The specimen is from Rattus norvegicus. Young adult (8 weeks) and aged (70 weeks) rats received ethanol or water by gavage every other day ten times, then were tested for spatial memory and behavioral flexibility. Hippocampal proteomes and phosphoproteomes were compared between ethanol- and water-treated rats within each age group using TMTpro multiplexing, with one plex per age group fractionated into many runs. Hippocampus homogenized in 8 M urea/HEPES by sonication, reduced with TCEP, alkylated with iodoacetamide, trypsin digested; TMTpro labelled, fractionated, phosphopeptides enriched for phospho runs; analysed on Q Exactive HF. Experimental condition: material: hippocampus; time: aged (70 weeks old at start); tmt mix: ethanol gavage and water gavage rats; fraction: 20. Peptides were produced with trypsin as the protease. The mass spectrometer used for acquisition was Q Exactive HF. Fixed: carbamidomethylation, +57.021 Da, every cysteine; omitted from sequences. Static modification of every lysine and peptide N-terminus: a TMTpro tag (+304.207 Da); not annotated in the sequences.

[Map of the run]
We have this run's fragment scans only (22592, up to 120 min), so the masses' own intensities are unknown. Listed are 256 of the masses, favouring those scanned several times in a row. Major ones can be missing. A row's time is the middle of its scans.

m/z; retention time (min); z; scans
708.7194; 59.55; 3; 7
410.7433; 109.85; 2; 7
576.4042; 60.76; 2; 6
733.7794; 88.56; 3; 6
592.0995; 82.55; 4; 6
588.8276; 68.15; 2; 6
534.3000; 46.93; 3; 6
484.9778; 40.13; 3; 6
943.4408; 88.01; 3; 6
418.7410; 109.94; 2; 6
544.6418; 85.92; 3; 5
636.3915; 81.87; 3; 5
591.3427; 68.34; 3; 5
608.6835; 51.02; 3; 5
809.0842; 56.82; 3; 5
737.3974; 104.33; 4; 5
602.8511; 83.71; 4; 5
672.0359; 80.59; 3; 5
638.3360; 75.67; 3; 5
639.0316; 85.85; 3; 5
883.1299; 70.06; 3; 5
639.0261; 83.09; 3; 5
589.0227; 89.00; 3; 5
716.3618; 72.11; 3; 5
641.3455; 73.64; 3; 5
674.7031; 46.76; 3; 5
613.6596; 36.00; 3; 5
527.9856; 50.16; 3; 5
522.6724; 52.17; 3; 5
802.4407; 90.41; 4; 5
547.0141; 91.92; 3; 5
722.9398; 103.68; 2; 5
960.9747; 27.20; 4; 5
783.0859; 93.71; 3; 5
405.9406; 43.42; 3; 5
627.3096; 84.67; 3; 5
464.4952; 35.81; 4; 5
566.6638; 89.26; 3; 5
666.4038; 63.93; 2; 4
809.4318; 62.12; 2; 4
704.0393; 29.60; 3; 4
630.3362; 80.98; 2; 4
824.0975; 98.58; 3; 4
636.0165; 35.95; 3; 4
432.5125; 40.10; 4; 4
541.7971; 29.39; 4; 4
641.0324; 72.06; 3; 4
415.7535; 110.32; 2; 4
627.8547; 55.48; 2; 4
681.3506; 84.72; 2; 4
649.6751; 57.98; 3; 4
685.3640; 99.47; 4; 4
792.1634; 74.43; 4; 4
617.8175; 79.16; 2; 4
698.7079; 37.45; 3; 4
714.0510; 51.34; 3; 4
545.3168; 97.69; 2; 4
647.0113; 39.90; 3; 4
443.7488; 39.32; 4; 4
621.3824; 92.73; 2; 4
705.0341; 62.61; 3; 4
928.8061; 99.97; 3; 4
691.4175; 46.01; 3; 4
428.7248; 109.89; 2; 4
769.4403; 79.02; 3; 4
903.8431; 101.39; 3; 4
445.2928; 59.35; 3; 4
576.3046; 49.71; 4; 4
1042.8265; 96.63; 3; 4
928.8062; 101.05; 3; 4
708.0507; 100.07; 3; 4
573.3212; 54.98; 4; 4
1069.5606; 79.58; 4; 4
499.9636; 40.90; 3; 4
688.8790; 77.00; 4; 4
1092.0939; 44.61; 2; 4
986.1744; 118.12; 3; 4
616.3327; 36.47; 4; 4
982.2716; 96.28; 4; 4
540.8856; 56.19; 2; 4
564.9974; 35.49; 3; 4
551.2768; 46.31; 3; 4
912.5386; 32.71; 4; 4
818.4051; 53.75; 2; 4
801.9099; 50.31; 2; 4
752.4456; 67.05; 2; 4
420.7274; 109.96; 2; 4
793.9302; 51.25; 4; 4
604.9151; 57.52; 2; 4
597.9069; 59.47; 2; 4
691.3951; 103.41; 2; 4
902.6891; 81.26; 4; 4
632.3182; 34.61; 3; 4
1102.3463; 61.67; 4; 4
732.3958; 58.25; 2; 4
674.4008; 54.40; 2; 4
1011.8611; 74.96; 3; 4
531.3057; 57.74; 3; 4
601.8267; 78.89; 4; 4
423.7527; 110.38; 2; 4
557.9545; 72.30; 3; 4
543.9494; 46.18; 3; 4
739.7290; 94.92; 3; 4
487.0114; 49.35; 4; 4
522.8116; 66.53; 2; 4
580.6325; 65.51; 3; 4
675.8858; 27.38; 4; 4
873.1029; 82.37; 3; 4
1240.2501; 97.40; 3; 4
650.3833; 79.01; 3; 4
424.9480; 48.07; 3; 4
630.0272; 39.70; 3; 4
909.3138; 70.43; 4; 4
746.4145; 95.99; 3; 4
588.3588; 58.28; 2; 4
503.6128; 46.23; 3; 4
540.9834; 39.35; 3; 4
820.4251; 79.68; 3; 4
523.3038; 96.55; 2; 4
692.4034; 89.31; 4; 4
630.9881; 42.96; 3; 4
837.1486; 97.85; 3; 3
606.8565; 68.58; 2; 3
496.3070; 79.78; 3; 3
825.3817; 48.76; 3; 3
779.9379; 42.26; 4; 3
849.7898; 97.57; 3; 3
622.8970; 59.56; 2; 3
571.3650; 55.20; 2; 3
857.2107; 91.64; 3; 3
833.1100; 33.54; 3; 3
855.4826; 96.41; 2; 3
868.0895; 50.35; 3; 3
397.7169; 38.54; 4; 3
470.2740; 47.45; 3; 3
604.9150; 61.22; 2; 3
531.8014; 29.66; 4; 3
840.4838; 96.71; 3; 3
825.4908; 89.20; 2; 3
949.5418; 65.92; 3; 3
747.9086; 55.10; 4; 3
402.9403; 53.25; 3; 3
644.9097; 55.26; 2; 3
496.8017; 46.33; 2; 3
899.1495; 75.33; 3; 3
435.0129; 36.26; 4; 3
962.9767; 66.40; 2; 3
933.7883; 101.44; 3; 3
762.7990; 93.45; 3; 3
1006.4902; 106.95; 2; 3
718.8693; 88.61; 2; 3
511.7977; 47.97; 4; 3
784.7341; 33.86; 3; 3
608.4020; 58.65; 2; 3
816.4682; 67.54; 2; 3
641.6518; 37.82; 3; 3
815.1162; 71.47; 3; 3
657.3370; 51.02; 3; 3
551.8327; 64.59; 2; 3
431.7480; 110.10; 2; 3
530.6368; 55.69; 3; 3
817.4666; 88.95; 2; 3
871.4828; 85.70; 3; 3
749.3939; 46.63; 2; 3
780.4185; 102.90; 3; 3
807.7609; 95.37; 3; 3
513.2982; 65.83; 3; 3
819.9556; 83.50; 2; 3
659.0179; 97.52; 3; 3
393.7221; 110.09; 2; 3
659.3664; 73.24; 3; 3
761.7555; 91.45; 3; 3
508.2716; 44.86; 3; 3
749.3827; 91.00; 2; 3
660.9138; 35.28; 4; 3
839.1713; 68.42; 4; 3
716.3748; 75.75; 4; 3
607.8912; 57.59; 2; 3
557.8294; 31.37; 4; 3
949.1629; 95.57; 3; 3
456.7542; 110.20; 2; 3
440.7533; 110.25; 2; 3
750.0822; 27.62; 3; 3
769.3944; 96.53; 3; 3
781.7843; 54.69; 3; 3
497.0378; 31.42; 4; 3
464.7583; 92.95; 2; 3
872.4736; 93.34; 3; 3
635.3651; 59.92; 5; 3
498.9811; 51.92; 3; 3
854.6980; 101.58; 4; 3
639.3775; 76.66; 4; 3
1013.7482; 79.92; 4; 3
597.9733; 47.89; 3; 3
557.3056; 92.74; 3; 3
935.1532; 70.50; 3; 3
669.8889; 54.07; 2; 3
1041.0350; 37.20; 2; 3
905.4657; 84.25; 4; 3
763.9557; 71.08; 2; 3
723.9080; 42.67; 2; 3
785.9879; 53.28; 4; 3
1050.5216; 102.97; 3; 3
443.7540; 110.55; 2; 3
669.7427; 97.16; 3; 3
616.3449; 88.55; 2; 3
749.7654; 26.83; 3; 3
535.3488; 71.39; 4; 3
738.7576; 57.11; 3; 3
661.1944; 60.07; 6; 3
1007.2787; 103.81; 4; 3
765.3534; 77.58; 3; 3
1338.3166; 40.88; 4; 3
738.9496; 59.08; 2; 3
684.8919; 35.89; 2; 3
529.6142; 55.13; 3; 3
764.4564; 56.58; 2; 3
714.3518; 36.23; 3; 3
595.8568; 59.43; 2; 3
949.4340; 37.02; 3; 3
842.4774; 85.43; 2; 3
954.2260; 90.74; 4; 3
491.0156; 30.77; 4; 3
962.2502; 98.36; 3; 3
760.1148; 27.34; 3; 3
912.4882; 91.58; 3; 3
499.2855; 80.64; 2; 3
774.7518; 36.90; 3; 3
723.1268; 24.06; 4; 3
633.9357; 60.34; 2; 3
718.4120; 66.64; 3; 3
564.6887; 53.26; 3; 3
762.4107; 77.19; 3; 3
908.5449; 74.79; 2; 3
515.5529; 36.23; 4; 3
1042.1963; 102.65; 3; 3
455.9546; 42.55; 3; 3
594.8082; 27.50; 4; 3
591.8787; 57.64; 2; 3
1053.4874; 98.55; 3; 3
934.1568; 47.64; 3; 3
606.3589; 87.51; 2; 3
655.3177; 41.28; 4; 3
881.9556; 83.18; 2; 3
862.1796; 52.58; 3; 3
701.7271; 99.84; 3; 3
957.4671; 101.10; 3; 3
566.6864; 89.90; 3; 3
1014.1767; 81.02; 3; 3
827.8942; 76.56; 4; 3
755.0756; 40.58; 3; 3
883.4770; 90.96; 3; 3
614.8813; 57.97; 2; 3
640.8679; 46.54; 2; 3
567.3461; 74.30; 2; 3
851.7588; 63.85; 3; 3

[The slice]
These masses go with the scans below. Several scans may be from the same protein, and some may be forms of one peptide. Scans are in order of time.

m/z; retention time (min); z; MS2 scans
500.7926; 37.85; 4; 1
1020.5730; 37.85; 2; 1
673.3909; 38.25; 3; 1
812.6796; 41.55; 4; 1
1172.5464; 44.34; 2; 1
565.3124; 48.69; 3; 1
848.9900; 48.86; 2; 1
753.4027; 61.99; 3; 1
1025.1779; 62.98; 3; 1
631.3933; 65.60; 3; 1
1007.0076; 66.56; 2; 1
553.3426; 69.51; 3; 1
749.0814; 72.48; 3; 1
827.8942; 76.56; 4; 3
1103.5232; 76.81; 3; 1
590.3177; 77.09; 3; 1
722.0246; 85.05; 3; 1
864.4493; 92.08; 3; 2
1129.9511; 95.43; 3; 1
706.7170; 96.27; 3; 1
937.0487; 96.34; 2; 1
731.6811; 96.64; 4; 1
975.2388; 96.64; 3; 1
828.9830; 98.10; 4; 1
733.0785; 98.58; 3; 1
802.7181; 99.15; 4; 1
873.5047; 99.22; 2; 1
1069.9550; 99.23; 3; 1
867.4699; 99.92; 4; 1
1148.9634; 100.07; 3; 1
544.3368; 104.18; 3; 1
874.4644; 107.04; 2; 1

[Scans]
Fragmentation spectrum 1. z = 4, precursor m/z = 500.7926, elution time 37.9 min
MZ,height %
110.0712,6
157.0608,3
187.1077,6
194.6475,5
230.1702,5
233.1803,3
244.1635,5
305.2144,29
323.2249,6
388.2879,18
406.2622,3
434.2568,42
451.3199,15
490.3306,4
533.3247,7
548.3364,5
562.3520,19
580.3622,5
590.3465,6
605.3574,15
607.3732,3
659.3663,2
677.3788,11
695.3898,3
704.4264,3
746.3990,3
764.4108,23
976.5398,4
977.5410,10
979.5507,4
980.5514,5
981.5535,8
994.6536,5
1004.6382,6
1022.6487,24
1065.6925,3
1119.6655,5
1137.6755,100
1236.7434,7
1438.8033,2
Annotated peaks: 187.11: internal-VS, 305.21: tag ion, 406.26: a1, 434.26: b1, 451.32: y1, 490.33: internal-GK, 533.32: b2, 548.34: internal-KD, 562.35: a3, 580.36: y2, 590.35: b3, 605.36: internal-GKD, 659.37: y3-H2O, 677.38: y3, 704.43: internal-VGKD, 746.40: y4-H2O, 764.41: y4, 994.65: a4, 1004.64: b4-H2O, 1022.65: b4, 1119.67: b5-H2O, 1137.68: b5, 1236.74: b6
Peptide matches:
- EVGKDVSD(-h2o)EK [35%]
- EVGKDVS(-h2o)DEK [30%]
- EVGKDVSDE(-h2o)K [25%]
The peaks do not settle the modification site.
From: Citrate synthase, mitochondrial (Cs, Q8VHF5)

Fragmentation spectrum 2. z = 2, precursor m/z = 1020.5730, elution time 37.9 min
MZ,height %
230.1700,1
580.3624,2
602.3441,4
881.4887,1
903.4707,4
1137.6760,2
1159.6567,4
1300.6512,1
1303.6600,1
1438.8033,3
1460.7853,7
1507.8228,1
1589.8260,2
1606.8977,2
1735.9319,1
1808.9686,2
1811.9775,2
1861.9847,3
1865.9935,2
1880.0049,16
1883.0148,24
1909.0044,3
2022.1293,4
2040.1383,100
Annotated peaks: 580.36: y2, 903.47: y5, 1137.68: b5, 1460.79: b8, 1507.82: y8, 1589.83: b9, 1606.90: y9, 2040.14: p
Peptide matches:
- EVGKDVSDEK plus a sodium ion in place of a proton (+21.982 Da), site not determined [40%]
- another sequence or form [60%]
From: Citrate synthase, mitochondrial (Cs, Q8VHF5), if the peptide is right

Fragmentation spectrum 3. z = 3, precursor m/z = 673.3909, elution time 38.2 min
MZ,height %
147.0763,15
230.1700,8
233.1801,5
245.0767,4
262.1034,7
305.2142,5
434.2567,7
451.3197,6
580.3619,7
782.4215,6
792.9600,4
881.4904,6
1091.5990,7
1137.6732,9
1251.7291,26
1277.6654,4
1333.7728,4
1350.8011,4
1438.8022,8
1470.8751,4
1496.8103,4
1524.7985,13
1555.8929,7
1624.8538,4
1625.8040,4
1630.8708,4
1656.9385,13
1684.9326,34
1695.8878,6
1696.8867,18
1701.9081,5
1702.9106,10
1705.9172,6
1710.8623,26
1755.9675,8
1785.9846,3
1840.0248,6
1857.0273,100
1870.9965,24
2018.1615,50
Annotated peaks: 305.21: tag ion, 434.26: b1, 451.32: y1, 580.36: y2, 782.42: y4, 792.96: y9^2, 881.49: y5, 1137.67: b5, 1438.80: b8, 2018.16: p
Peptide matches:
- EVGKDVSDEK [90%]
From: Citrate synthase, mitochondrial (Cs, Q8VHF5)

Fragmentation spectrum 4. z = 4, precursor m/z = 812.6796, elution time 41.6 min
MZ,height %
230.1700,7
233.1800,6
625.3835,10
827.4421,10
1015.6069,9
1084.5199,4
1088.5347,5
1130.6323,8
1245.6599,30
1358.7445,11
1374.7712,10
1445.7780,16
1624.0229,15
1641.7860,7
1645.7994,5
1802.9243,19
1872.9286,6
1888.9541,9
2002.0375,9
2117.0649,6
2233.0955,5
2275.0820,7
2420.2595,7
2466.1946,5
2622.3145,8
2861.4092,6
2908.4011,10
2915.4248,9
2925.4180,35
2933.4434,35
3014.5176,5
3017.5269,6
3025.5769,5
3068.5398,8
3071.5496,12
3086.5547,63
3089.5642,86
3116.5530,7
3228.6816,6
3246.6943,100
Annotated peaks: 625.38: y3, 827.44: y5, 1015.61: b3, 1130.63: b4, 1245.66: b5, 1358.74: b6, 1374.77: y7, 1445.78: b7, 1802.92: y11, 1872.93: y12-NH3, 2233.10: y15
Peptide matches:
- KYDDDISPSEDKDSDSSK [90%]
From: Kinesin light chain 1 (Klc1, P37285)

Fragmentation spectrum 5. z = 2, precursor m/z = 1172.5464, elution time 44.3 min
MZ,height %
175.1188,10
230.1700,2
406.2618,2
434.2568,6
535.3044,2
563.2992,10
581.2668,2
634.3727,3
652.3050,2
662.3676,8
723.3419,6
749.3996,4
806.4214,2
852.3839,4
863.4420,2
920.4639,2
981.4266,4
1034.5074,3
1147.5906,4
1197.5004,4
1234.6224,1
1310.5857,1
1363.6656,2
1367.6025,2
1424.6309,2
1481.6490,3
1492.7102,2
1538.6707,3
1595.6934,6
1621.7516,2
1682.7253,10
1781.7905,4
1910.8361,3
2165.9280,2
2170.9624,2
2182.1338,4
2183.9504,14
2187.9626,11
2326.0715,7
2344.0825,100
Annotated peaks: 175.12: y1, 406.26: a1, 434.26: b1, 535.30: a2, 563.30: b2, 581.27: y4, 634.37: a3, 652.31: y5, 662.37: b3, 723.34: y6, 749.40: b4, 806.42: b5, 852.38: y7, 863.44: b6, 920.46: b7, 981.43: y8, 1034.51: b9, 1147.59: b10, 1197.50: y10, 1234.62: b11, 1310.59: y11, 1363.67: b12, 1367.60: y12, 1424.63: y13, 1481.65: y14, 1492.71: b13, 1538.67: y15, 1595.69: y16, 1621.75: b14, 1682.73: y17, 1781.79: y18, 1910.84: y19, 2344.08: p
Peptide matches:
- EEVSGGGGGISEEEAAQYDR [99%]
From: SUMO-activating enzyme subunit 1 (Sae1, Q6AXQ0)

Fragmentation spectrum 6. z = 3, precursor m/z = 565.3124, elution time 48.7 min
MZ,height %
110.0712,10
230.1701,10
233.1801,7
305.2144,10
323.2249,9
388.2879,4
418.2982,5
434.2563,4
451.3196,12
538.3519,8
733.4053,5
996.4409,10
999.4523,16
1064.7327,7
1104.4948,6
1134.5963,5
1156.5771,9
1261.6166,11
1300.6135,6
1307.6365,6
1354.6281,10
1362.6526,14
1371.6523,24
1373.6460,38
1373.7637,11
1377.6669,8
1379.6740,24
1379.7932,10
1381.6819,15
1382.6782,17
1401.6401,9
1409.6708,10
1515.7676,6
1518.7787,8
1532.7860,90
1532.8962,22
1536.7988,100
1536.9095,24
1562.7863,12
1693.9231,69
Annotated peaks: 305.21: tag ion, 434.26: b1, 451.32: y1, 538.35: y2, 1156.58: b9, 1693.92: p
Peptide matches:
- EGSSIGAIDSK and a sodium ion in place of a proton (+21.982 Da), position not fixed by the fragments [35%]
- another sequence or form [65%]
From: Citrate synthase, mitochondrial (Cs, Q8VHF5), if the peptide is right

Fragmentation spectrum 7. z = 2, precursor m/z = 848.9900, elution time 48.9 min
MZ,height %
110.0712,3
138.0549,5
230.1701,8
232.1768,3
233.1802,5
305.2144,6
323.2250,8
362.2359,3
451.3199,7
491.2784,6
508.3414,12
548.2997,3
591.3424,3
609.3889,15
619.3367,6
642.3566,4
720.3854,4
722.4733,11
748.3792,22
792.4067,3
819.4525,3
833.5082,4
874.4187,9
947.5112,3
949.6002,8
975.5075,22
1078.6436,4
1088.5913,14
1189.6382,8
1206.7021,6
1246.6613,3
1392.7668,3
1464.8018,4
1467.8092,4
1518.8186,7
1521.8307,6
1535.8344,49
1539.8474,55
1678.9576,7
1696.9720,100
Annotated peaks: 305.21: tag ion, 362.24: b1, 451.32: y1, 491.28: b2, 508.34: y2, 548.30: b3, 591.34: a4, 609.39: y3, 619.34: b4, 720.39: a5, 722.47: y4, 748.38: b5, 833.51: y5-NH3, 947.51: a7, 949.60: y6, 975.51: b7, 1078.64: y7, 1088.59: b8, 1189.64: b9, 1206.70: y9, 1246.66: b10, 1696.97: p
Peptide matches:
- GEGAEVQLTGK [99%]
From: Serine dehydratase-like (Sdsl, A0A6N3IN21)

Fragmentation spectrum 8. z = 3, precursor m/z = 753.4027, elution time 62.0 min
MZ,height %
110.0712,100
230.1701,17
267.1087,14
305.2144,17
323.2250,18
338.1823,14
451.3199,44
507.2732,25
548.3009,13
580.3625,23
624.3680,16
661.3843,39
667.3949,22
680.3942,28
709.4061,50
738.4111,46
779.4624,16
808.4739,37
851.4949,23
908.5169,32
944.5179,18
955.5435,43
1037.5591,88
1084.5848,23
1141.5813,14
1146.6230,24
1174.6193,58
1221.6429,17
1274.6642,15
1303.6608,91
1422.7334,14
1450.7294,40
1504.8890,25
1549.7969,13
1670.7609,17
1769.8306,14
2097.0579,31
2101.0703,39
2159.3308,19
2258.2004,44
Annotated peaks: 110.07: immonium H, 267.11: internal-EH, 305.21: tag ion, 451.32: y1, 580.36: y2, 624.37: b3, 709.41: y3, 738.41: b4, 808.47: y4, 851.49: b5, 908.52: b6, 955.54: y5, 1037.56: b7, 1084.58: y6, 1146.62: a8, 1174.62: b8, 1221.64: y7, 1303.66: b9, 1422.73: a10, 1450.73: b10, 1549.80: b11, 2258.20: p
Peptide matches:
- TFANLGEHEFVEEK [99%]
From: SUMO-activating enzyme subunit 1 (Sae1, Q6AXQ0)

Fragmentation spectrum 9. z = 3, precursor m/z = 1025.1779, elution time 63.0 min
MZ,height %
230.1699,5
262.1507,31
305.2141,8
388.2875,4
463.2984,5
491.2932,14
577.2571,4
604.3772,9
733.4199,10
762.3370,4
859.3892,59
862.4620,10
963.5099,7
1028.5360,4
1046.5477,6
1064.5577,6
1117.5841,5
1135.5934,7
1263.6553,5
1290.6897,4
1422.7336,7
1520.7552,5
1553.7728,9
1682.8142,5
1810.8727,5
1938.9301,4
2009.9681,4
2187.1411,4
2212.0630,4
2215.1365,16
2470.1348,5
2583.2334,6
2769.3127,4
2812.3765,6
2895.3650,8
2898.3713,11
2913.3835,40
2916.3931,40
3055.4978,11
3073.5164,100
Annotated peaks: 262.15: y2, 305.21: tag ion, 463.30: a1, 491.29: b1, 577.26: y5, 604.38: b2, 733.42: b3, 762.34: y7, 859.39: y8, 862.46: b4, 963.51: b5, 1046.55: b6-H2O, 1064.56: b6, 1117.58: b7-H2O, 1135.59: b7, 1263.66: b8, 1422.73: y10, 1520.76: b10, 1553.77: y11, 1682.81: y12, 1810.87: y13, 1938.93: y14, 2009.97: y15, 2187.14: a13, 2212.06: y17, 2215.14: b13, 2470.13: y19, 2583.23: y20, 2812.38: b19, 3073.52: p
Peptide matches:
- WIEETTAQQEMMKPGQAEDSR [99%]
From: Microtubule-actin cross-linking factor 1 (Macf1, D3ZHV2)

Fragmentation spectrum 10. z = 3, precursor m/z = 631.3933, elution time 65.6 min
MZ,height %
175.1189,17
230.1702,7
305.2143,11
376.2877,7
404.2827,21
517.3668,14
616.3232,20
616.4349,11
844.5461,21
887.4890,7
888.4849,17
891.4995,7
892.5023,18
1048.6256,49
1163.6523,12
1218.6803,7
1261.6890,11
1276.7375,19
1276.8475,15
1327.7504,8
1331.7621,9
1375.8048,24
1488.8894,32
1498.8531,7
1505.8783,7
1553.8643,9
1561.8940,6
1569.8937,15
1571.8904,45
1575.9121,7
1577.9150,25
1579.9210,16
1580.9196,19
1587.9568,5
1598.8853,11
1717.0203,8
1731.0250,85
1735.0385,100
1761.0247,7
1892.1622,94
Annotated peaks: 175.12: y1, 305.21: tag ion, 376.29: a1, 404.28: b1, 517.37: b2, 616.32: y5, 616.43: b3, 844.55: b5, 1048.63: y6, 1163.65: y7, 1276.74: y8, 1276.85: b6, 1375.80: y9, 1488.89: y10, 1892.16: p
Peptide matches:
- VIVLDKPCLAR [99%]
From: IQ motif and SEC7 domain-containing protein 3 (Iqsec3, Q76M68)

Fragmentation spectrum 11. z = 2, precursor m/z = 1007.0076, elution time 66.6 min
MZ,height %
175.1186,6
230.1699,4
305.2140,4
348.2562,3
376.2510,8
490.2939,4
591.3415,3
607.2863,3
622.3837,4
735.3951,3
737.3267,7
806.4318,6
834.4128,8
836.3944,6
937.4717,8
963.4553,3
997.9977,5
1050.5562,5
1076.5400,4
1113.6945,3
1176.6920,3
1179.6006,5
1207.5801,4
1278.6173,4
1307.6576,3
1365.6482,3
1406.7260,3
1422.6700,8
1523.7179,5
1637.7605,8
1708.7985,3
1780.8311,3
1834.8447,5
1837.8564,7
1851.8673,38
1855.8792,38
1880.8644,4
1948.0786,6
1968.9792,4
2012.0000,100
Annotated peaks: 175.12: y1, 305.21: tag ion, 348.26: a1, 376.25: b1, 490.29: b2, 591.34: b3, 607.29: y5, 735.40: b5, 806.43: b6, 834.41: y7, 937.47: b7, 963.46: y8, 998.00: p-H2O^2, 1050.56: b8, 1076.54: y9, 1179.60: b9, 1207.58: y10, 1278.62: y11, 1307.66: b10, 1365.65: y12, 1406.73: b11, 1422.67: y13, 1523.72: y14, 1637.76: y15
Peptide matches:
- ANTGSAMLEQVAMTER [99%]
From: Synapsin-3 (Syn3, O70441)

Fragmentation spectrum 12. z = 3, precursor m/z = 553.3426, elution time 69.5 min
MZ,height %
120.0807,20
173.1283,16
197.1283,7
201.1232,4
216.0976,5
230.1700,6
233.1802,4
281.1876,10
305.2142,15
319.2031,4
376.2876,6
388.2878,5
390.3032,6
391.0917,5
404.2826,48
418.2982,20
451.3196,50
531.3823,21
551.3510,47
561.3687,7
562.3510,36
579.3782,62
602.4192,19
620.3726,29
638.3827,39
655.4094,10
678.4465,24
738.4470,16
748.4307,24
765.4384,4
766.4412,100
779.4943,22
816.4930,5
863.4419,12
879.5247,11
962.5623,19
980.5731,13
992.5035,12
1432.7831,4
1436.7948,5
Annotated peaks: 120.08: immonium F, 173.13: internal-TV-CO, 201.12: internal-TV, 216.10: internal-SQ, 305.21: tag ion, 376.29: a1, 404.28: b1, 451.32: y1, 551.35: b2, 561.37: y2-H2O, 562.35: y2-NH3, 579.38: y2, 620.37: b3-H2O, 638.38: b3, 678.45: y3, 738.45: a4, 748.43: b4-H2O, 766.44: b4, 779.49: y4, 879.52: b5, 962.56: b6-H2O, 980.57: b6
Peptide matches:
- VFSQITVQK [99%]
From: Epidermal growth factor receptor kinase substrate 8 (Eps8, F1M3L7)

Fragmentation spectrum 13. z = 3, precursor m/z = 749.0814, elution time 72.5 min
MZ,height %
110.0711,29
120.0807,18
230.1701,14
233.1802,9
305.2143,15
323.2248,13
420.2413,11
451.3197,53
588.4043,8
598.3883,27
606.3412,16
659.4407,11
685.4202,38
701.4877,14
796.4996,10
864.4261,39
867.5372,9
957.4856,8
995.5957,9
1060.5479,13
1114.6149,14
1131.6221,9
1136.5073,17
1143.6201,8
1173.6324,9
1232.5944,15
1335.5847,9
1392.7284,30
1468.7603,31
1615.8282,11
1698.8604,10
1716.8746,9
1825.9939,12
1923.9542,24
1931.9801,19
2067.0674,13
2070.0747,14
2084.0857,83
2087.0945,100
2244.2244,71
Annotated peaks: none
Peptide matches: none found

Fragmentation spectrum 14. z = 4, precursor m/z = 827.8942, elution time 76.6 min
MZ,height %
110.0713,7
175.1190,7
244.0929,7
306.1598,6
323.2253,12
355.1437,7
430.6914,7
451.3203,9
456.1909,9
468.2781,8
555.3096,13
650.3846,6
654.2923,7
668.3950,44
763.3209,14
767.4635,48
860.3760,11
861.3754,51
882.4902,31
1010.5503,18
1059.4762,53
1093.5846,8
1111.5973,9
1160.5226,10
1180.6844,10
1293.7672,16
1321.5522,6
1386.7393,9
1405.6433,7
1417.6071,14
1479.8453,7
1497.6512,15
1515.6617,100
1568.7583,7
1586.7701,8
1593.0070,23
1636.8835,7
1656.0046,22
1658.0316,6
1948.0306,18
Annotated peaks: 175.12: y1, 306.16: y2, 355.14: internal-PPC, 430.69: y7^2, 456.19: internal-PPCT, 468.28: b1, 555.31: b2, 650.38: b3-H2O, 654.29: internal-PPCTPT, 668.40: b3, 763.32: y6, 767.46: b4, 860.38: y7, 882.49: b5, 1010.55: b6, 1093.58: b7-H2O, 1111.60: b7
Peptide matches:
- YSLVDQTSGDQSPLPPCTPTPPCAEMR [90%]
From: Tyrosine-protein phosphatase non-receptor type 11 (Ptpn11, P41499)

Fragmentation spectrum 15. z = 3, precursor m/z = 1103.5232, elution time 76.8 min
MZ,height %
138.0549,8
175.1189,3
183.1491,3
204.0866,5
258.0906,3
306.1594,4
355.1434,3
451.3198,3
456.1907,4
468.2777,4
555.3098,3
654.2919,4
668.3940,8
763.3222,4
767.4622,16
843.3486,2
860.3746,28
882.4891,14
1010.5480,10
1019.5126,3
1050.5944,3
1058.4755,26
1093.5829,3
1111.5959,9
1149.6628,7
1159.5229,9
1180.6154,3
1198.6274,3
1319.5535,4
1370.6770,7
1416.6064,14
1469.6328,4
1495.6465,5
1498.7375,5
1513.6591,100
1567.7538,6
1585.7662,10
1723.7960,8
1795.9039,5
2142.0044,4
Same neutral mass as scan 14, at another charge and at about the same time. Shared peaks include scan 14's b4, b5, b6, b7, y1, y2, y6 and y7.
Annotated peaks: 175.12: y1, 258.09: internal-PC, 306.16: y2, 355.14: internal-PPC, 456.19: internal-PPCT, 468.28: b1, 555.31: b2, 654.29: internal-PPCTPT, 668.39: b3, 763.32: y6, 767.46: b4, 843.35: y7-NH3, 860.37: y7, 882.49: b5, 1010.55: b6, 1058.48: y9, 1093.58: b7-H2O, 1111.60: b7, 1159.52: y10, 1180.62: b8-H2O, 1198.63: b8, 1319.55: y11, 1370.68: b10, 1416.61: y12, 1495.65: y13-H2O, 1498.74: b11, 1513.66: y13, 1567.75: b12-H2O, 1585.77: b12, 1723.80: y15, 1795.90: b14
Peptide matches:
- YSLVDQTSGDQSPLPPCTPTPPCAEMR [99%]
From: Tyrosine-protein phosphatase non-receptor type 11 (Ptpn11, P41499)

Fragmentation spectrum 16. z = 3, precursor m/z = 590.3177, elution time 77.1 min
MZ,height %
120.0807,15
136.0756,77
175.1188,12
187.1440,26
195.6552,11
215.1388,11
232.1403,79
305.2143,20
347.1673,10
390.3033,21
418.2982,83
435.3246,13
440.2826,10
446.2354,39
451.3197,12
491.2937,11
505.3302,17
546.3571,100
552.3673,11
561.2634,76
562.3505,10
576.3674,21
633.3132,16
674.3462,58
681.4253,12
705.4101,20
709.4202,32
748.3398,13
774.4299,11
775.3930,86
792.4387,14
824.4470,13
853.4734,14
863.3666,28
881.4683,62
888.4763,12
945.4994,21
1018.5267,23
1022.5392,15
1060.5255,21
Annotated peaks: 136.08: immonium Y, 175.12: y1, 187.14: internal-LT-CO, 215.14: internal-LT, 232.14: y2, 305.21: tag ion, 347.17: y3, 390.30: a1, 418.30: b1, 446.24: y4, 546.36: b2, 561.26: y5, 674.35: y6, 681.43: a3, 709.42: b3, 775.39: y7, 824.45: b4, 853.47: a5, 881.47: b5, 888.48: y8, 945.50: y9, 1060.53: y10
Peptide matches:
- IQYN(deam)GLTLDVDGR [99%]
From: Receptor-type tyrosine-protein phosphatase S (Ptprs, Q64605)

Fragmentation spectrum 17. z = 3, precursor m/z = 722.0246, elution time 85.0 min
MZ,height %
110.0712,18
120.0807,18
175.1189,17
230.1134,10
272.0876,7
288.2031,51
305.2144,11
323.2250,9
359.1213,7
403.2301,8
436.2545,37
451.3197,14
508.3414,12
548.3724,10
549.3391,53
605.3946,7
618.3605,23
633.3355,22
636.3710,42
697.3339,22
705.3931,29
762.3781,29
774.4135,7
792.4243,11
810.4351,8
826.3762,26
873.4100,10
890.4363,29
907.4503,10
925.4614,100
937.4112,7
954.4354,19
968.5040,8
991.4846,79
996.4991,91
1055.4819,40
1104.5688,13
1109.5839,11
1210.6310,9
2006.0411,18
Annotated peaks: 120.08: immonium F, 175.12: y1, 230.11: internal-TQ, 288.20: y2, 305.21: tag ion, 403.23: y3, 436.25: b1, 549.34: b2, 618.36: b3-H2O, 633.34: y5-CH4SO, 636.37: b3, 697.33: y5, 705.39: b4-H2O, 762.38: y6-CH4SO, 792.42: b5-H2O, 810.44: b5, 826.38: y6, 890.44: y7-CH4SO, 907.45: b6-H2O, 925.46: b6, 937.41: y7-NH3, 954.44: y7, 968.50: a7, 991.48: y8-CH4SO, 996.50: b7, 1055.48: y8, 1104.57: y9-CH4SO, 1109.58: b8, 1210.63: b9
Peptide matches:
- MISSSDAITQEFM(ox)DLR [99%]
From: Microtubule-actin cross-linking factor 1 (Macf1, D3ZHV2)

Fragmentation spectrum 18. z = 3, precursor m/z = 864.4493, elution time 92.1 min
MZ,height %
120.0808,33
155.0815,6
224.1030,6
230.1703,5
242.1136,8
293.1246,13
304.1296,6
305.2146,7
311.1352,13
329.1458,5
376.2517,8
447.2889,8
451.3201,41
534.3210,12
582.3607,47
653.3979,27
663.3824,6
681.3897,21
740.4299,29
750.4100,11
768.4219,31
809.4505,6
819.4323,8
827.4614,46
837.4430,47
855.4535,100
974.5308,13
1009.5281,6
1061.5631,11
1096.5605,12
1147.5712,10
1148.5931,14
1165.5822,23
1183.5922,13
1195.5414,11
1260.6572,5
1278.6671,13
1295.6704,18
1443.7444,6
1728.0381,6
Annotated peaks: 120.08: immonium F, 155.08: internal-PG, 224.10: internal-SPG-H2O, 242.11: internal-SPG, 305.21: tag ion, 329.15: internal-SSPG, 376.25: b1, 447.29: b2, 451.32: y1, 534.32: b3, 582.36: y2, 653.40: y3, 663.38: b4-H2O, 681.39: b4, 740.43: y4, 750.41: b5-H2O, 768.42: b5, 809.45: y5-H2O, 827.46: y5, 837.44: b6-H2O, 855.45: b6, 974.53: y6, 1009.53: b8, 1061.56: y7, 1096.56: b9, 1148.59: y8, 1165.58: b10-H2O, 1183.59: b10, 1278.67: b11-H2O, 1295.67: y9, 1443.74: b12
Peptide matches:
- AASFSSPGSSLFSSFSSAMK [99%]
From: Synapsin-3 (Syn3, O70441)

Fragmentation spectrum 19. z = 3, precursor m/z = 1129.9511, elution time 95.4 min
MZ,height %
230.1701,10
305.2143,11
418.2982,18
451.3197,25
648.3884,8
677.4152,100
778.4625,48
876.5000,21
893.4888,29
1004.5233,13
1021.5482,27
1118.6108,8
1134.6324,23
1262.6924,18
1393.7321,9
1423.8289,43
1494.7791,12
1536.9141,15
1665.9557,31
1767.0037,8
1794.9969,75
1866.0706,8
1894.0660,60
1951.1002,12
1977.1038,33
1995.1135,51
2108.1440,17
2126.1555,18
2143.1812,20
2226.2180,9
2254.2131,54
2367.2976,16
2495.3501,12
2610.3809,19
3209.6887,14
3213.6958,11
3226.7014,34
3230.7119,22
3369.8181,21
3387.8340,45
Annotated peaks: 305.21: tag ion, 418.30: b1, 451.32: y1, 648.39: b3, 677.42: y3, 778.46: y4, 876.50: b5, 893.49: y5, 1004.52: y6-NH3, 1021.55: y6, 1118.61: b14-H2O^2, 1134.63: y7, 1262.69: y8, 1393.73: y9, 1423.83: b7, 1494.78: y10, 1536.91: b8, 1665.96: b9, 1767.00: a10, 1795.00: b10, 1866.07: a11, 1894.07: b11, 1977.10: b12-H2O, 1995.11: b12, 2108.14: b13-H2O, 2126.16: b13, 2226.22: a14, 2254.21: b14, 2367.30: b15, 2495.35: b16, 2610.38: b17, 3387.83: p
Peptide matches:
- ITELDKDLEEVTMQLQDTPEK [99%]
From: Gamma-aminobutyric acid type B receptor subunit 2 (Gabbr2, O88871)

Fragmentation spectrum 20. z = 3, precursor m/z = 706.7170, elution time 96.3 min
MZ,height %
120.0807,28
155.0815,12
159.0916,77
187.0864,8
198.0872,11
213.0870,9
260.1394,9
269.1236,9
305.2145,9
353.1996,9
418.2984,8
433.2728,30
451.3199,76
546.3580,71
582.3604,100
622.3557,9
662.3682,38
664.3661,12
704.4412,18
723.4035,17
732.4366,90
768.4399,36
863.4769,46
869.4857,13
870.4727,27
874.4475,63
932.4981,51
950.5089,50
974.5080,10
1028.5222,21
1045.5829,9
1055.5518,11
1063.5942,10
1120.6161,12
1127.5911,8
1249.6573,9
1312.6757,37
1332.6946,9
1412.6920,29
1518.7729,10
Annotated peaks: 159.09: immonium W, 305.21: tag ion, 433.27: b1, 451.32: y1, 546.36: b2, 582.36: y2, 704.44: a3, 732.44: b3, 768.44: y3, 863.48: b4, 869.49: y4, 932.50: b5-H2O, 950.51: b5, 1045.58: b6-H2O, 1055.55: y6, 1063.59: b6, 1120.62: b7, 1249.66: b8, 1332.69: b9-H2O, 1518.77: b10-H2O
Peptide matches:
- QLWMSLGETWMK [99%]
From: Epidermal growth factor receptor kinase substrate 8 (Eps8, F1M3L7)

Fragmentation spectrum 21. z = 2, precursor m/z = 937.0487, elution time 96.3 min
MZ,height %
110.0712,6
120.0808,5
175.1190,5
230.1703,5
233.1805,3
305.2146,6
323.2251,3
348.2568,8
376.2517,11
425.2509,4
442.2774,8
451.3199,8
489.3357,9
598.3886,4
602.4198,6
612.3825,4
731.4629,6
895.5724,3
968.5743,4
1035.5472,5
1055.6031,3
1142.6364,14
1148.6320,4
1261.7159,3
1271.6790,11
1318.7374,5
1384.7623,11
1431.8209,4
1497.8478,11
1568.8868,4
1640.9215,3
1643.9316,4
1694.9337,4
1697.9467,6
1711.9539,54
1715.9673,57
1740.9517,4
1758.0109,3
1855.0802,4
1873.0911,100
Annotated peaks: 175.12: y1, 305.21: tag ion, 348.26: a1, 376.25: b1, 425.25: y4-NH3, 442.28: y4, 489.34: b2, 602.42: b3, 612.38: y6, 731.46: b4, 895.57: y9, 1035.55: b7, 1055.60: y10, 1142.64: y11, 1148.63: b8, 1261.72: b9, 1271.68: y12, 1318.74: b10, 1384.76: y13, 1431.82: b11, 1497.85: y14, 1873.09: p
Peptide matches:
- ALLESCGLLGLPLGR [99%]
From: IQ motif and SEC7 domain-containing protein 3 (Iqsec3, Q76M68)

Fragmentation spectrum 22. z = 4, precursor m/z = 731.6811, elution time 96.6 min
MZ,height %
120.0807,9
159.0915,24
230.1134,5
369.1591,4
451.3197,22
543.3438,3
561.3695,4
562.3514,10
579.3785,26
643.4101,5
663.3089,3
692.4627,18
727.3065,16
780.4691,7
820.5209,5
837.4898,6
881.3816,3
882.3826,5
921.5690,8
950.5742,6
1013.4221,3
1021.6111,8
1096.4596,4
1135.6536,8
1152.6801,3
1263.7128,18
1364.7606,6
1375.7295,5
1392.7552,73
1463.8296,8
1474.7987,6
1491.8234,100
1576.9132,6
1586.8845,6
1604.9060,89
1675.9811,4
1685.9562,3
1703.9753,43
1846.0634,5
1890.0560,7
Annotated peaks: 159.09: immonium W, 230.11: internal-TQ, 451.32: y1, 561.37: y2-H2O, 562.35: y2-NH3, 579.38: y2, 643.41: b4, 692.46: y3, 780.47: b5, 820.52: y4, 837.49: b6, 921.57: y5, 950.57: b7, 1021.61: b8, 1135.65: b9, 1263.71: b10, 1364.76: a11, 1375.73: b11-NH3, 1392.76: b11, 1463.83: a12, 1474.80: b12-NH3, 1491.82: b12, 1576.91: a13, 1586.88: b13-H2O, 1604.91: b13, 1675.98: a14, 1685.96: b14-H2O, 1703.98: b14, 1890.06: b15
Peptide matches:
- AGPLHGLANQEVLVWLTQLQK [99%]
From: Citrate synthase, mitochondrial (Cs, Q8VHF5)

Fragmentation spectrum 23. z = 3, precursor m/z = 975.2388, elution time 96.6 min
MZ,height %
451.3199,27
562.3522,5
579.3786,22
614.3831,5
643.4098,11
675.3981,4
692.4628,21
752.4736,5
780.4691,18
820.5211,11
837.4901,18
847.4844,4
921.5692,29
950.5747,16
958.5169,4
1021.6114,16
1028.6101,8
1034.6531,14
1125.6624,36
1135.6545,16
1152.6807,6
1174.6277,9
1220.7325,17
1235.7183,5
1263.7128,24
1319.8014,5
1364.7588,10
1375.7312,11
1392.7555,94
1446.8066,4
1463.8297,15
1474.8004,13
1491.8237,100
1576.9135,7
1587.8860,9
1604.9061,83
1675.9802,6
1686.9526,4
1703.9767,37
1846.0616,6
The same neutral mass as scan 22, at another charge and at about the same time. Shared peaks include scan 22's b12, b13, b14, y1, y2, y3, y4 and y5.
Annotated peaks: 451.32: y1, 562.35: y2-NH3, 579.38: y2, 643.41: b4, 692.46: y3, 752.47: a5, 780.47: b5, 820.52: y4, 837.49: b6, 921.57: y5, 950.57: b7, 1021.61: b8, 1034.65: y6, 1135.65: b9, 1220.73: y7, 1235.72: a10, 1263.71: b10, 1319.80: y8, 1364.76: a11, 1375.73: b11-NH3, 1392.76: b11, 1463.83: a12, 1474.80: b12-NH3, 1491.82: b12, 1576.91: a13, 1587.89: b13-NH3, 1604.91: b13, 1675.98: a14, 1686.95: b14-NH3, 1703.98: b14
Peptide matches:
- AGPLHGLANQEVLVWLTQLQK [99%]
From: Citrate synthase, mitochondrial (Cs, Q8VHF5)

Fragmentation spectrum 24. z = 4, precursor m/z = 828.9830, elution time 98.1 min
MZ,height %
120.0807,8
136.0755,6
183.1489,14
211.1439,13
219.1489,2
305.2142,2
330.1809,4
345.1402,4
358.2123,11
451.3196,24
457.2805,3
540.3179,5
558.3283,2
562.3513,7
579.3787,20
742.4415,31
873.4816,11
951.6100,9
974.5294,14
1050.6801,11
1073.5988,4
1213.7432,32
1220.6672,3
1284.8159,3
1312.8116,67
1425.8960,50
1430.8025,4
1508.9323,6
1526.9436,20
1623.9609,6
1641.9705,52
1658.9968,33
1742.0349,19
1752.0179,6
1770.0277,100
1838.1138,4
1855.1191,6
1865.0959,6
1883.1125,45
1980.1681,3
Annotated peaks: 120.08: immonium F, 136.08: immonium Y, 183.15: internal-IP-CO, 211.14: internal-IP, 305.21: tag ion, 345.14: internal-TDQ, 358.21: internal-PIF, 451.32: y1, 457.28: internal-PIFV, 558.33: internal-PIFVT, 562.35: y2-NH3, 579.38: y2, 742.44: y3, 873.48: y4, 951.61: b3, 974.53: y5, 1050.68: b4, 1073.60: y6, 1213.74: b5, 1220.67: y7, 1284.82: a6, 1312.81: b6, 1425.90: b7, 1430.80: y9, 1508.93: b8-H2O, 1526.94: b8, 1623.96: b9-H2O, 1641.97: b9, 1742.03: a10, 1752.02: b10-H2O, 1770.03: b10, 1855.12: a11, 1865.10: b11-H2O, 1883.11: b11, 1980.17: b12
Peptide matches:
- VKDVYVITDQIPIFVTMYQK [99%]
From: Transmembrane glycoprotein NMB (Gpnmb, Q6P7C7)

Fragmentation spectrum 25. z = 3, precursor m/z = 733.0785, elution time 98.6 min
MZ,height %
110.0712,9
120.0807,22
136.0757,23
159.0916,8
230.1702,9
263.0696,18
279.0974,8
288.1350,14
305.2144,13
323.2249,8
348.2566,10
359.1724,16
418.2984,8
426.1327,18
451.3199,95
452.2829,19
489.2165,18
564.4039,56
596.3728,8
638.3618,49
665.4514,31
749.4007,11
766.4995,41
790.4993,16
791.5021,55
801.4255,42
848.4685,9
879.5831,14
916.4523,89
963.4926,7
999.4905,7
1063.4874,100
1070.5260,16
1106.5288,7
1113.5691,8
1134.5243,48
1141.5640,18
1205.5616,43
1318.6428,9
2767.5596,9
Annotated peaks: 120.08: immonium F, 136.08: immonium Y, 159.09: immonium W, 263.07: internal-DM(ox), 279.10: internal-YD, 305.21: tag ion, 426.13: internal-YDM(ox), 451.32: y1, 452.28: b1, 564.40: y2, 638.36: b2, 665.45: y3, 766.50: y4, 801.43: b3, 879.58: y5, 916.45: b4, 999.49: b5-CH4SO, 1063.49: b5, 1070.53: b6-CH4SO, 1106.53: a6, 1134.52: b6, 1141.56: b7-CH4SO, 1205.56: b7, 1318.64: b8
Peptide matches:
- FWYDM(ox)AALLTTIK [99%]
From: Microtubule-actin cross-linking factor 1 (Macf1, D3ZHV2)

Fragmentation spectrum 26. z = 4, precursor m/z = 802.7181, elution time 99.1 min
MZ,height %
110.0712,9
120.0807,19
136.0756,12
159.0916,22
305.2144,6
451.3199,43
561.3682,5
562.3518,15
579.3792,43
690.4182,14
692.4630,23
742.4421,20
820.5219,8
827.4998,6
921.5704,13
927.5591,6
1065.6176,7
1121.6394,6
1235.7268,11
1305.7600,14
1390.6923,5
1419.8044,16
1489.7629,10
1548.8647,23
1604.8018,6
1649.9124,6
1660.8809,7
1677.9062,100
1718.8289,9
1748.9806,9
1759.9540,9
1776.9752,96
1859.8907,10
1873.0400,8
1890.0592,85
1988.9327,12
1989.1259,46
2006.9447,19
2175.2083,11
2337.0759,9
Relative to scan 22, the neutral mass is about 284.15 Da heavier. Recurring here: that scan's y1, y2, y3, y4 and y5. Moved by the same mass: scan 22's b4 to 927.56 (b7 here), b6 to 1121.64 (b9 here), b8 to 1305.76 (b11 here), b9 to 1419.80 (b12 here).
Annotated peaks: 110.07: immonium H, 159.09: immonium W, 305.21: tag ion, 451.32: y1, 561.37: a3, 562.35: y2-NH3, 579.38: y2, 692.46: y3, 820.52: y4, 921.57: y5, 927.56: b7, 1121.64: b9, 1305.76: b11, 1419.80: b12
Peptide matches:
- NGLAGPLHGLANQEVLVWLTQLQK [90%]
From: Citrate synthase, mitochondrial (Cs, Q8VHF5)

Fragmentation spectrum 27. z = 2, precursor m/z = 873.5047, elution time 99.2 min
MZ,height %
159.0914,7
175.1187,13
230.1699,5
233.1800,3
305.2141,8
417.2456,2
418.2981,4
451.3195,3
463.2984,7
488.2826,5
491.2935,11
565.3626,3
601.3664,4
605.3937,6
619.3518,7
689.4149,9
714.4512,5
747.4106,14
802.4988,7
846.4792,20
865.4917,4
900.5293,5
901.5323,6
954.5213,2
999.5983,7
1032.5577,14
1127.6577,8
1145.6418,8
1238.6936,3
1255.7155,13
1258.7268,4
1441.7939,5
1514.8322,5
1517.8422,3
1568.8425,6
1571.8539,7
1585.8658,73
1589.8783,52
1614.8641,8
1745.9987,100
Annotated peaks: 159.09: immonium W, 175.12: y1, 305.21: tag ion, 417.25: y3, 463.30: a1, 488.28: y4, 491.29: b1, 601.37: y5, 619.35: b2, 714.45: y6, 747.41: b3, 846.48: b4, 900.53: y7, 901.53: y7 13C, 999.60: y8, 1032.56: b5, 1127.66: y9, 1145.64: b6, 1238.69: y10-NH3, 1255.72: y10, 1258.73: b7, 1746.00: p
Peptide matches:
- WQQVWLLALER [99%]
From: Microtubule-actin cross-linking factor 1 (Macf1, D3ZHV2)

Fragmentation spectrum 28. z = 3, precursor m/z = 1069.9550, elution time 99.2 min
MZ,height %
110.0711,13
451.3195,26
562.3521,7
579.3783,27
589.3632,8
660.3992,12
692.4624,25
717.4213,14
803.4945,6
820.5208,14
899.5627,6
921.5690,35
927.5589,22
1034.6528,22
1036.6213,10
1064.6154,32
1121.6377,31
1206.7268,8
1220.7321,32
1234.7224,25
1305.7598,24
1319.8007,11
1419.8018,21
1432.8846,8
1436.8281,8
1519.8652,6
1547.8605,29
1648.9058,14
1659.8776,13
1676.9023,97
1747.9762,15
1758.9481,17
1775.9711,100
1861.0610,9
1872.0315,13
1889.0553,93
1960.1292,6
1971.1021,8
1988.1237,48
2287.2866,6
The same neutral mass as scan 26, at another charge and at about the same time. The peaks in common include that scan's b9, b11, b12, y1, y2, y3, y4 and y5.
Annotated peaks: 110.07: immonium H, 451.32: y1, 562.35: y2-NH3, 579.38: y2, 589.36: b3, 660.40: b4, 692.46: y3, 717.42: b5, 803.49: y4-NH3, 820.52: y4, 899.56: a7, 921.57: y5, 927.56: b7, 1034.65: y6, 1036.62: a8, 1064.62: b8, 1121.64: b9, 1206.73: a10, 1220.73: y7, 1234.72: b10, 1305.76: b11, 1319.80: y8, 1419.80: b12, 1432.88: y9, 1519.87: a13, 1547.86: b13, 1648.91: a14, 1659.88: b14-NH3, 1676.90: b14, 1747.98: a15, 1758.95: b15-NH3, 1775.97: b15, 1861.06: a16, 1872.03: b16-NH3, 1889.06: b16, 1960.13: a17, 1971.10: b17-NH3, 1988.12: b17, 2287.29: b19
Peptide matches:
- NGLAGPLHGLANQEVLVWLTQLQK [99%]
From: Citrate synthase, mitochondrial (Cs, Q8VHF5)

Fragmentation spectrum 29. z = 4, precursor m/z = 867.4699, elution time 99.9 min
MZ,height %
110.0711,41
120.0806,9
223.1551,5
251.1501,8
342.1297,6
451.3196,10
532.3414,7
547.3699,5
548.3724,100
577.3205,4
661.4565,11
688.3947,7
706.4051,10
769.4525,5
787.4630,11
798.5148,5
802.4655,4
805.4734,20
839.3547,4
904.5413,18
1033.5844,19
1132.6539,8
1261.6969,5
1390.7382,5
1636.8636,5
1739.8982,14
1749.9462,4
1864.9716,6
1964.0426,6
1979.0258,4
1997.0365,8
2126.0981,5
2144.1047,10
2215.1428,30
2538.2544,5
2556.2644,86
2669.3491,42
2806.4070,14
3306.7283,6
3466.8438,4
Annotated peaks: 110.07: immonium H, 120.08: immonium F, 223.16: internal-IH-CO, 251.15: internal-IH, 342.13: internal-PED, 451.32: y1, 548.37: y2, 661.46: y3, 688.39: b5-H2O, 706.41: b5, 787.46: b6-H2O, 798.51: y4, 805.47: b6, 904.54: b7, 1033.58: b8, 1132.65: b9, 1261.70: b10, 1390.74: b11, 1739.90: b14, 1864.97: y14, 1964.04: y15, 1979.03: b17-H2O, 1997.04: b17, 2126.10: b18-H2O, 2144.10: b18, 2215.14: b19, 2538.25: b22-H2O, 2556.26: b22, 2669.35: b23, 2806.41: b24, 3466.84: p
Peptide matches:
- AAGTTVVEVEEIVDIGSFAPEDIHIPK, carrying a sodium ion in place of a proton (+21.982 Da) at an undetermined site [90%]
From: Succinyl-CoA:3-ketoacid coenzyme A transferase 1, mitochondrial (Oxct1, B2GV06)

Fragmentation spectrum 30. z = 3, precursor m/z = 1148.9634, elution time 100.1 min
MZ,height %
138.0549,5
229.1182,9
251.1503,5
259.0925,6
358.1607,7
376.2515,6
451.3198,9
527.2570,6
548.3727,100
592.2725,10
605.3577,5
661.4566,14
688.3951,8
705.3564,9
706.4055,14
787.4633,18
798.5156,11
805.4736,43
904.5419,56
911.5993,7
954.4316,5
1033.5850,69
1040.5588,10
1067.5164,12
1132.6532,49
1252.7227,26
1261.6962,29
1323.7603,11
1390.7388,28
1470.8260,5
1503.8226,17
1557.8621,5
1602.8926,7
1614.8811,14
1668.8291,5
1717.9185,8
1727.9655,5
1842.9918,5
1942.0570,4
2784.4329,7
Against scan 29, this peptide measures about 21.98 Da lighter. The peaks in common include that scan's b8, b9, b10, b11, y1, y2, y3 and y4. Moved by the same mass: that scan's b14 to 1717.92, b24 to 2784.43, y14 to 1842.99, y15 to 1942.06.
Annotated peaks: 229.12: internal-VE, 251.15: internal-IH, 259.09: internal-EE, 358.16: internal-EVE, 376.25: b1, 451.32: y1, 548.37: y2, 592.27: internal-PEDIH, 605.36: b4, 661.46: y3, 688.40: b5-H2O, 705.36: internal-PEDIHI, 706.41: b5, 787.46: b6-H2O, 798.52: y4, 805.47: b6, 904.54: b7, 911.60: y5, 1033.59: b8, 1132.65: b9, 1252.72: y8, 1261.70: b10, 1323.76: y9, 1390.74: b11, 1470.83: y10, 1503.82: b12, 1557.86: y11, 1602.89: b13, 1614.88: y12, 1717.92: b14, 1727.97: y13, 1842.99: y14, 1942.06: y15, 2784.43: b24
Peptide matches:
- AAGTTVVEVEEIVDIGSFAPEDIHIPK [99%]
From: Succinyl-CoA:3-ketoacid coenzyme A transferase 1, mitochondrial (Oxct1, B2GV06)

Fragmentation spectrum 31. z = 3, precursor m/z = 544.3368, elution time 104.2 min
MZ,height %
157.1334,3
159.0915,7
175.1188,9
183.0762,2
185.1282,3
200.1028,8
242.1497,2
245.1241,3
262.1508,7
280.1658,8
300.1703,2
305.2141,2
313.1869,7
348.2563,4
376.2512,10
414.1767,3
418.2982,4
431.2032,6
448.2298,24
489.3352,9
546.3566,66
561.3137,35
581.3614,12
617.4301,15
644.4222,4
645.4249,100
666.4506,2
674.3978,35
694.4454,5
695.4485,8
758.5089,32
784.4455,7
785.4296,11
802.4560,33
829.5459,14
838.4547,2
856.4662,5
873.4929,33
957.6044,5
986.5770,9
Annotated peaks: 157.13: internal-LA-CO, 159.09: immonium W, 175.12: y1, 185.13: internal-LA, 200.10: internal-AQ, 242.15: internal-QL, 245.12: y2-NH3, 262.15: y2, 300.17: internal-IW, 305.21: tag ion, 313.19: internal-LAQ, 348.26: a1, 376.25: b1, 431.20: y3-NH3, 448.23: y3, 489.34: b2, 546.36: b3, 561.31: y4, 617.43: a4, 645.42: b4, 674.40: y5, 758.51: b5, 784.45: y6-H2O, 785.43: y6-NH3, 802.46: y6, 829.55: b6, 856.47: y7-NH3, 873.49: y7, 957.60: b7, 986.58: y8
Peptide matches:
- ALGVLAQLIWSR [99%]
From: Citrate synthase, mitochondrial (Cs, Q8VHF5)

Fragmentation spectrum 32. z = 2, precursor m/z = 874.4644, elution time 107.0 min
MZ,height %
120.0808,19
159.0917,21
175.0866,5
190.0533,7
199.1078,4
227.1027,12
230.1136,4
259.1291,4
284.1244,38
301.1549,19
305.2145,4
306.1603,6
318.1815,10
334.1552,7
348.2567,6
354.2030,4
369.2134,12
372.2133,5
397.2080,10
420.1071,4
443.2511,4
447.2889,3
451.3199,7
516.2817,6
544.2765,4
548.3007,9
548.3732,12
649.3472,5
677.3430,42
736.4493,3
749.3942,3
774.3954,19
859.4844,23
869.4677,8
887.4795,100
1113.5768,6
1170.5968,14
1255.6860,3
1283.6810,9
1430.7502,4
Annotated peaks: 120.08: immonium F, 159.09: immonium W, 199.11: internal-EP-CO, 227.10: internal-EP, 284.12: internal-PEG, 305.21: tag ion, 306.16: internal-FW-CO, 318.18: y2, 334.16: internal-FW, 397.21: internal-LPEG, 544.28: internal-PEGLF, 548.30: b3, 649.35: a4, 677.34: b4, 774.40: b5, 859.48: a6, 869.47: b6-H2O, 887.48: b6, 1113.58: b8, 1170.60: b9, 1255.69: a10, 1283.68: b10, 1430.75: b11
Peptide matches:
- GGEEPLPEGLFWL [99%]
From: Citrate synthase, mitochondrial (Cs, Q8VHF5)

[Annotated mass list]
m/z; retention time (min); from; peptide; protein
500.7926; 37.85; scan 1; EVGKDVSD(-h2o)EK (site uncertain); Cs
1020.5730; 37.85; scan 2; EVGKDVSDEK with a sodium ion in place of a proton (+21.982 Da) (unlocalised) (only a guess); Cs, if the peptide is right
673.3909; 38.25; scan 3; EVGKDVSDEK; Cs
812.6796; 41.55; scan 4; KYDDDISPSEDKDSDSSK; Klc1
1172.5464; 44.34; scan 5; EEVSGGGGGISEEEAAQYDR; Sae1
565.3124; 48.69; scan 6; EGSSIGAIDSK + a sodium ion in place of a proton (+21.982 Da) (site open) (only a guess); Cs, if the peptide is right
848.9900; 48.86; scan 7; GEGAEVQLTGK; Sdsl
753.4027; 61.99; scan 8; TFANLGEHEFVEEK; Sae1
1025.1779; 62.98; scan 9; WIEETTAQQEMMKPGQAEDSR; Macf1
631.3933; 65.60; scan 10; VIVLDKPCLAR; Iqsec3
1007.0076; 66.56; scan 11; ANTGSAMLEQVAMTER; Syn3
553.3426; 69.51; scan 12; VFSQITVQK; Eps8
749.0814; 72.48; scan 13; unlabelled; -
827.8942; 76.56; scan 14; YSLVDQTSGDQSPLPPCTPTPPCAEMR; Ptpn11
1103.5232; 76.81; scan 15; YSLVDQTSGDQSPLPPCTPTPPCAEMR; Ptpn11
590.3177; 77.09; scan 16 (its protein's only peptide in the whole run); IQYN(deam)GLTLDVDGR; Ptprs (rests on one peptide)
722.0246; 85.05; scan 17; MISSSDAITQEFM(ox)DLR; Macf1
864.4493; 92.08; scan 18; AASFSSPGSSLFSSFSSAMK; Syn3
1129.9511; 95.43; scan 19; ITELDKDLEEVTMQLQDTPEK; Gabbr2
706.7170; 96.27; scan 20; QLWMSLGETWMK; Eps8
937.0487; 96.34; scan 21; ALLESCGLLGLPLGR; Iqsec3
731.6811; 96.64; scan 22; AGPLHGLANQEVLVWLTQLQK; Cs
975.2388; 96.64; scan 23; AGPLHGLANQEVLVWLTQLQK; Cs
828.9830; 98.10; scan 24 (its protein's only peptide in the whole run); VKDVYVITDQIPIFVTMYQK; Gpnmb (rests on one peptide)
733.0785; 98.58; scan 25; FWYDM(ox)AALLTTIK; Macf1
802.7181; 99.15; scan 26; NGLAGPLHGLANQEVLVWLTQLQK; Cs
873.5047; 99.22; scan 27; WQQVWLLALER; Macf1
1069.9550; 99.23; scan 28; NGLAGPLHGLANQEVLVWLTQLQK; Cs
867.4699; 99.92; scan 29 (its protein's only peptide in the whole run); AAGTTVVEVEEIVDIGSFAPEDIHIPK and a sodium ion in place of a proton (+21.982 Da), position not fixed by the fragments; Oxct1 (rests on one peptide)
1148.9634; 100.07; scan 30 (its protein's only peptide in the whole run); AAGTTVVEVEEIVDIGSFAPEDIHIPK; Oxct1 (rests on one peptide)
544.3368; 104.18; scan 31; ALGVLAQLIWSR; Cs
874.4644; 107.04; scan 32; GGEEPLPEGLFWL; Cs

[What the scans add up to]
- Scans 1, 3, 22, 23, 26, 28, 31 and 32: 5 peptides of Citrate synthase, mitochondrial (Cs, Q8VHF5). These scans cover residues 110-122, 294-327 and 429-440 of its 466 residues. Scans 2 and 6 may belong here too.
- Scans 5 and 8: 2 peptides of SUMO-activating enzyme subunit 1 (Sae1, Q6AXQ0). These scans cover residues 5-24 and 168-181 of its 349 residues.
- Scans 9, 17, 25 and 27: 4 peptides of Microtubule-actin cross-linking factor 1 (Macf1, D3ZHV2). These scans cover residues 1290-1310, 1374-1389, 4051-4063 and 5038-5048 of its 5430 residues.
- Scans 10 and 21: 2 peptides of IQ motif and SEC7 domain-containing protein 3 (Iqsec3, Q76M68). These scans cover residues 365-379 and 1111-1121 of its 1194 residues.
- Scans 11 and 18: 2 peptides of Synapsin-3 (Syn3, O70441). These scans cover residues 49-68 and 315-330 of its 579 residues.
- Scans 12 and 20: 2 peptides of Epidermal growth factor receptor kinase substrate 8 (Eps8, F1M3L7). These scans cover residues 404-415 and 773-781 of its 822 residues.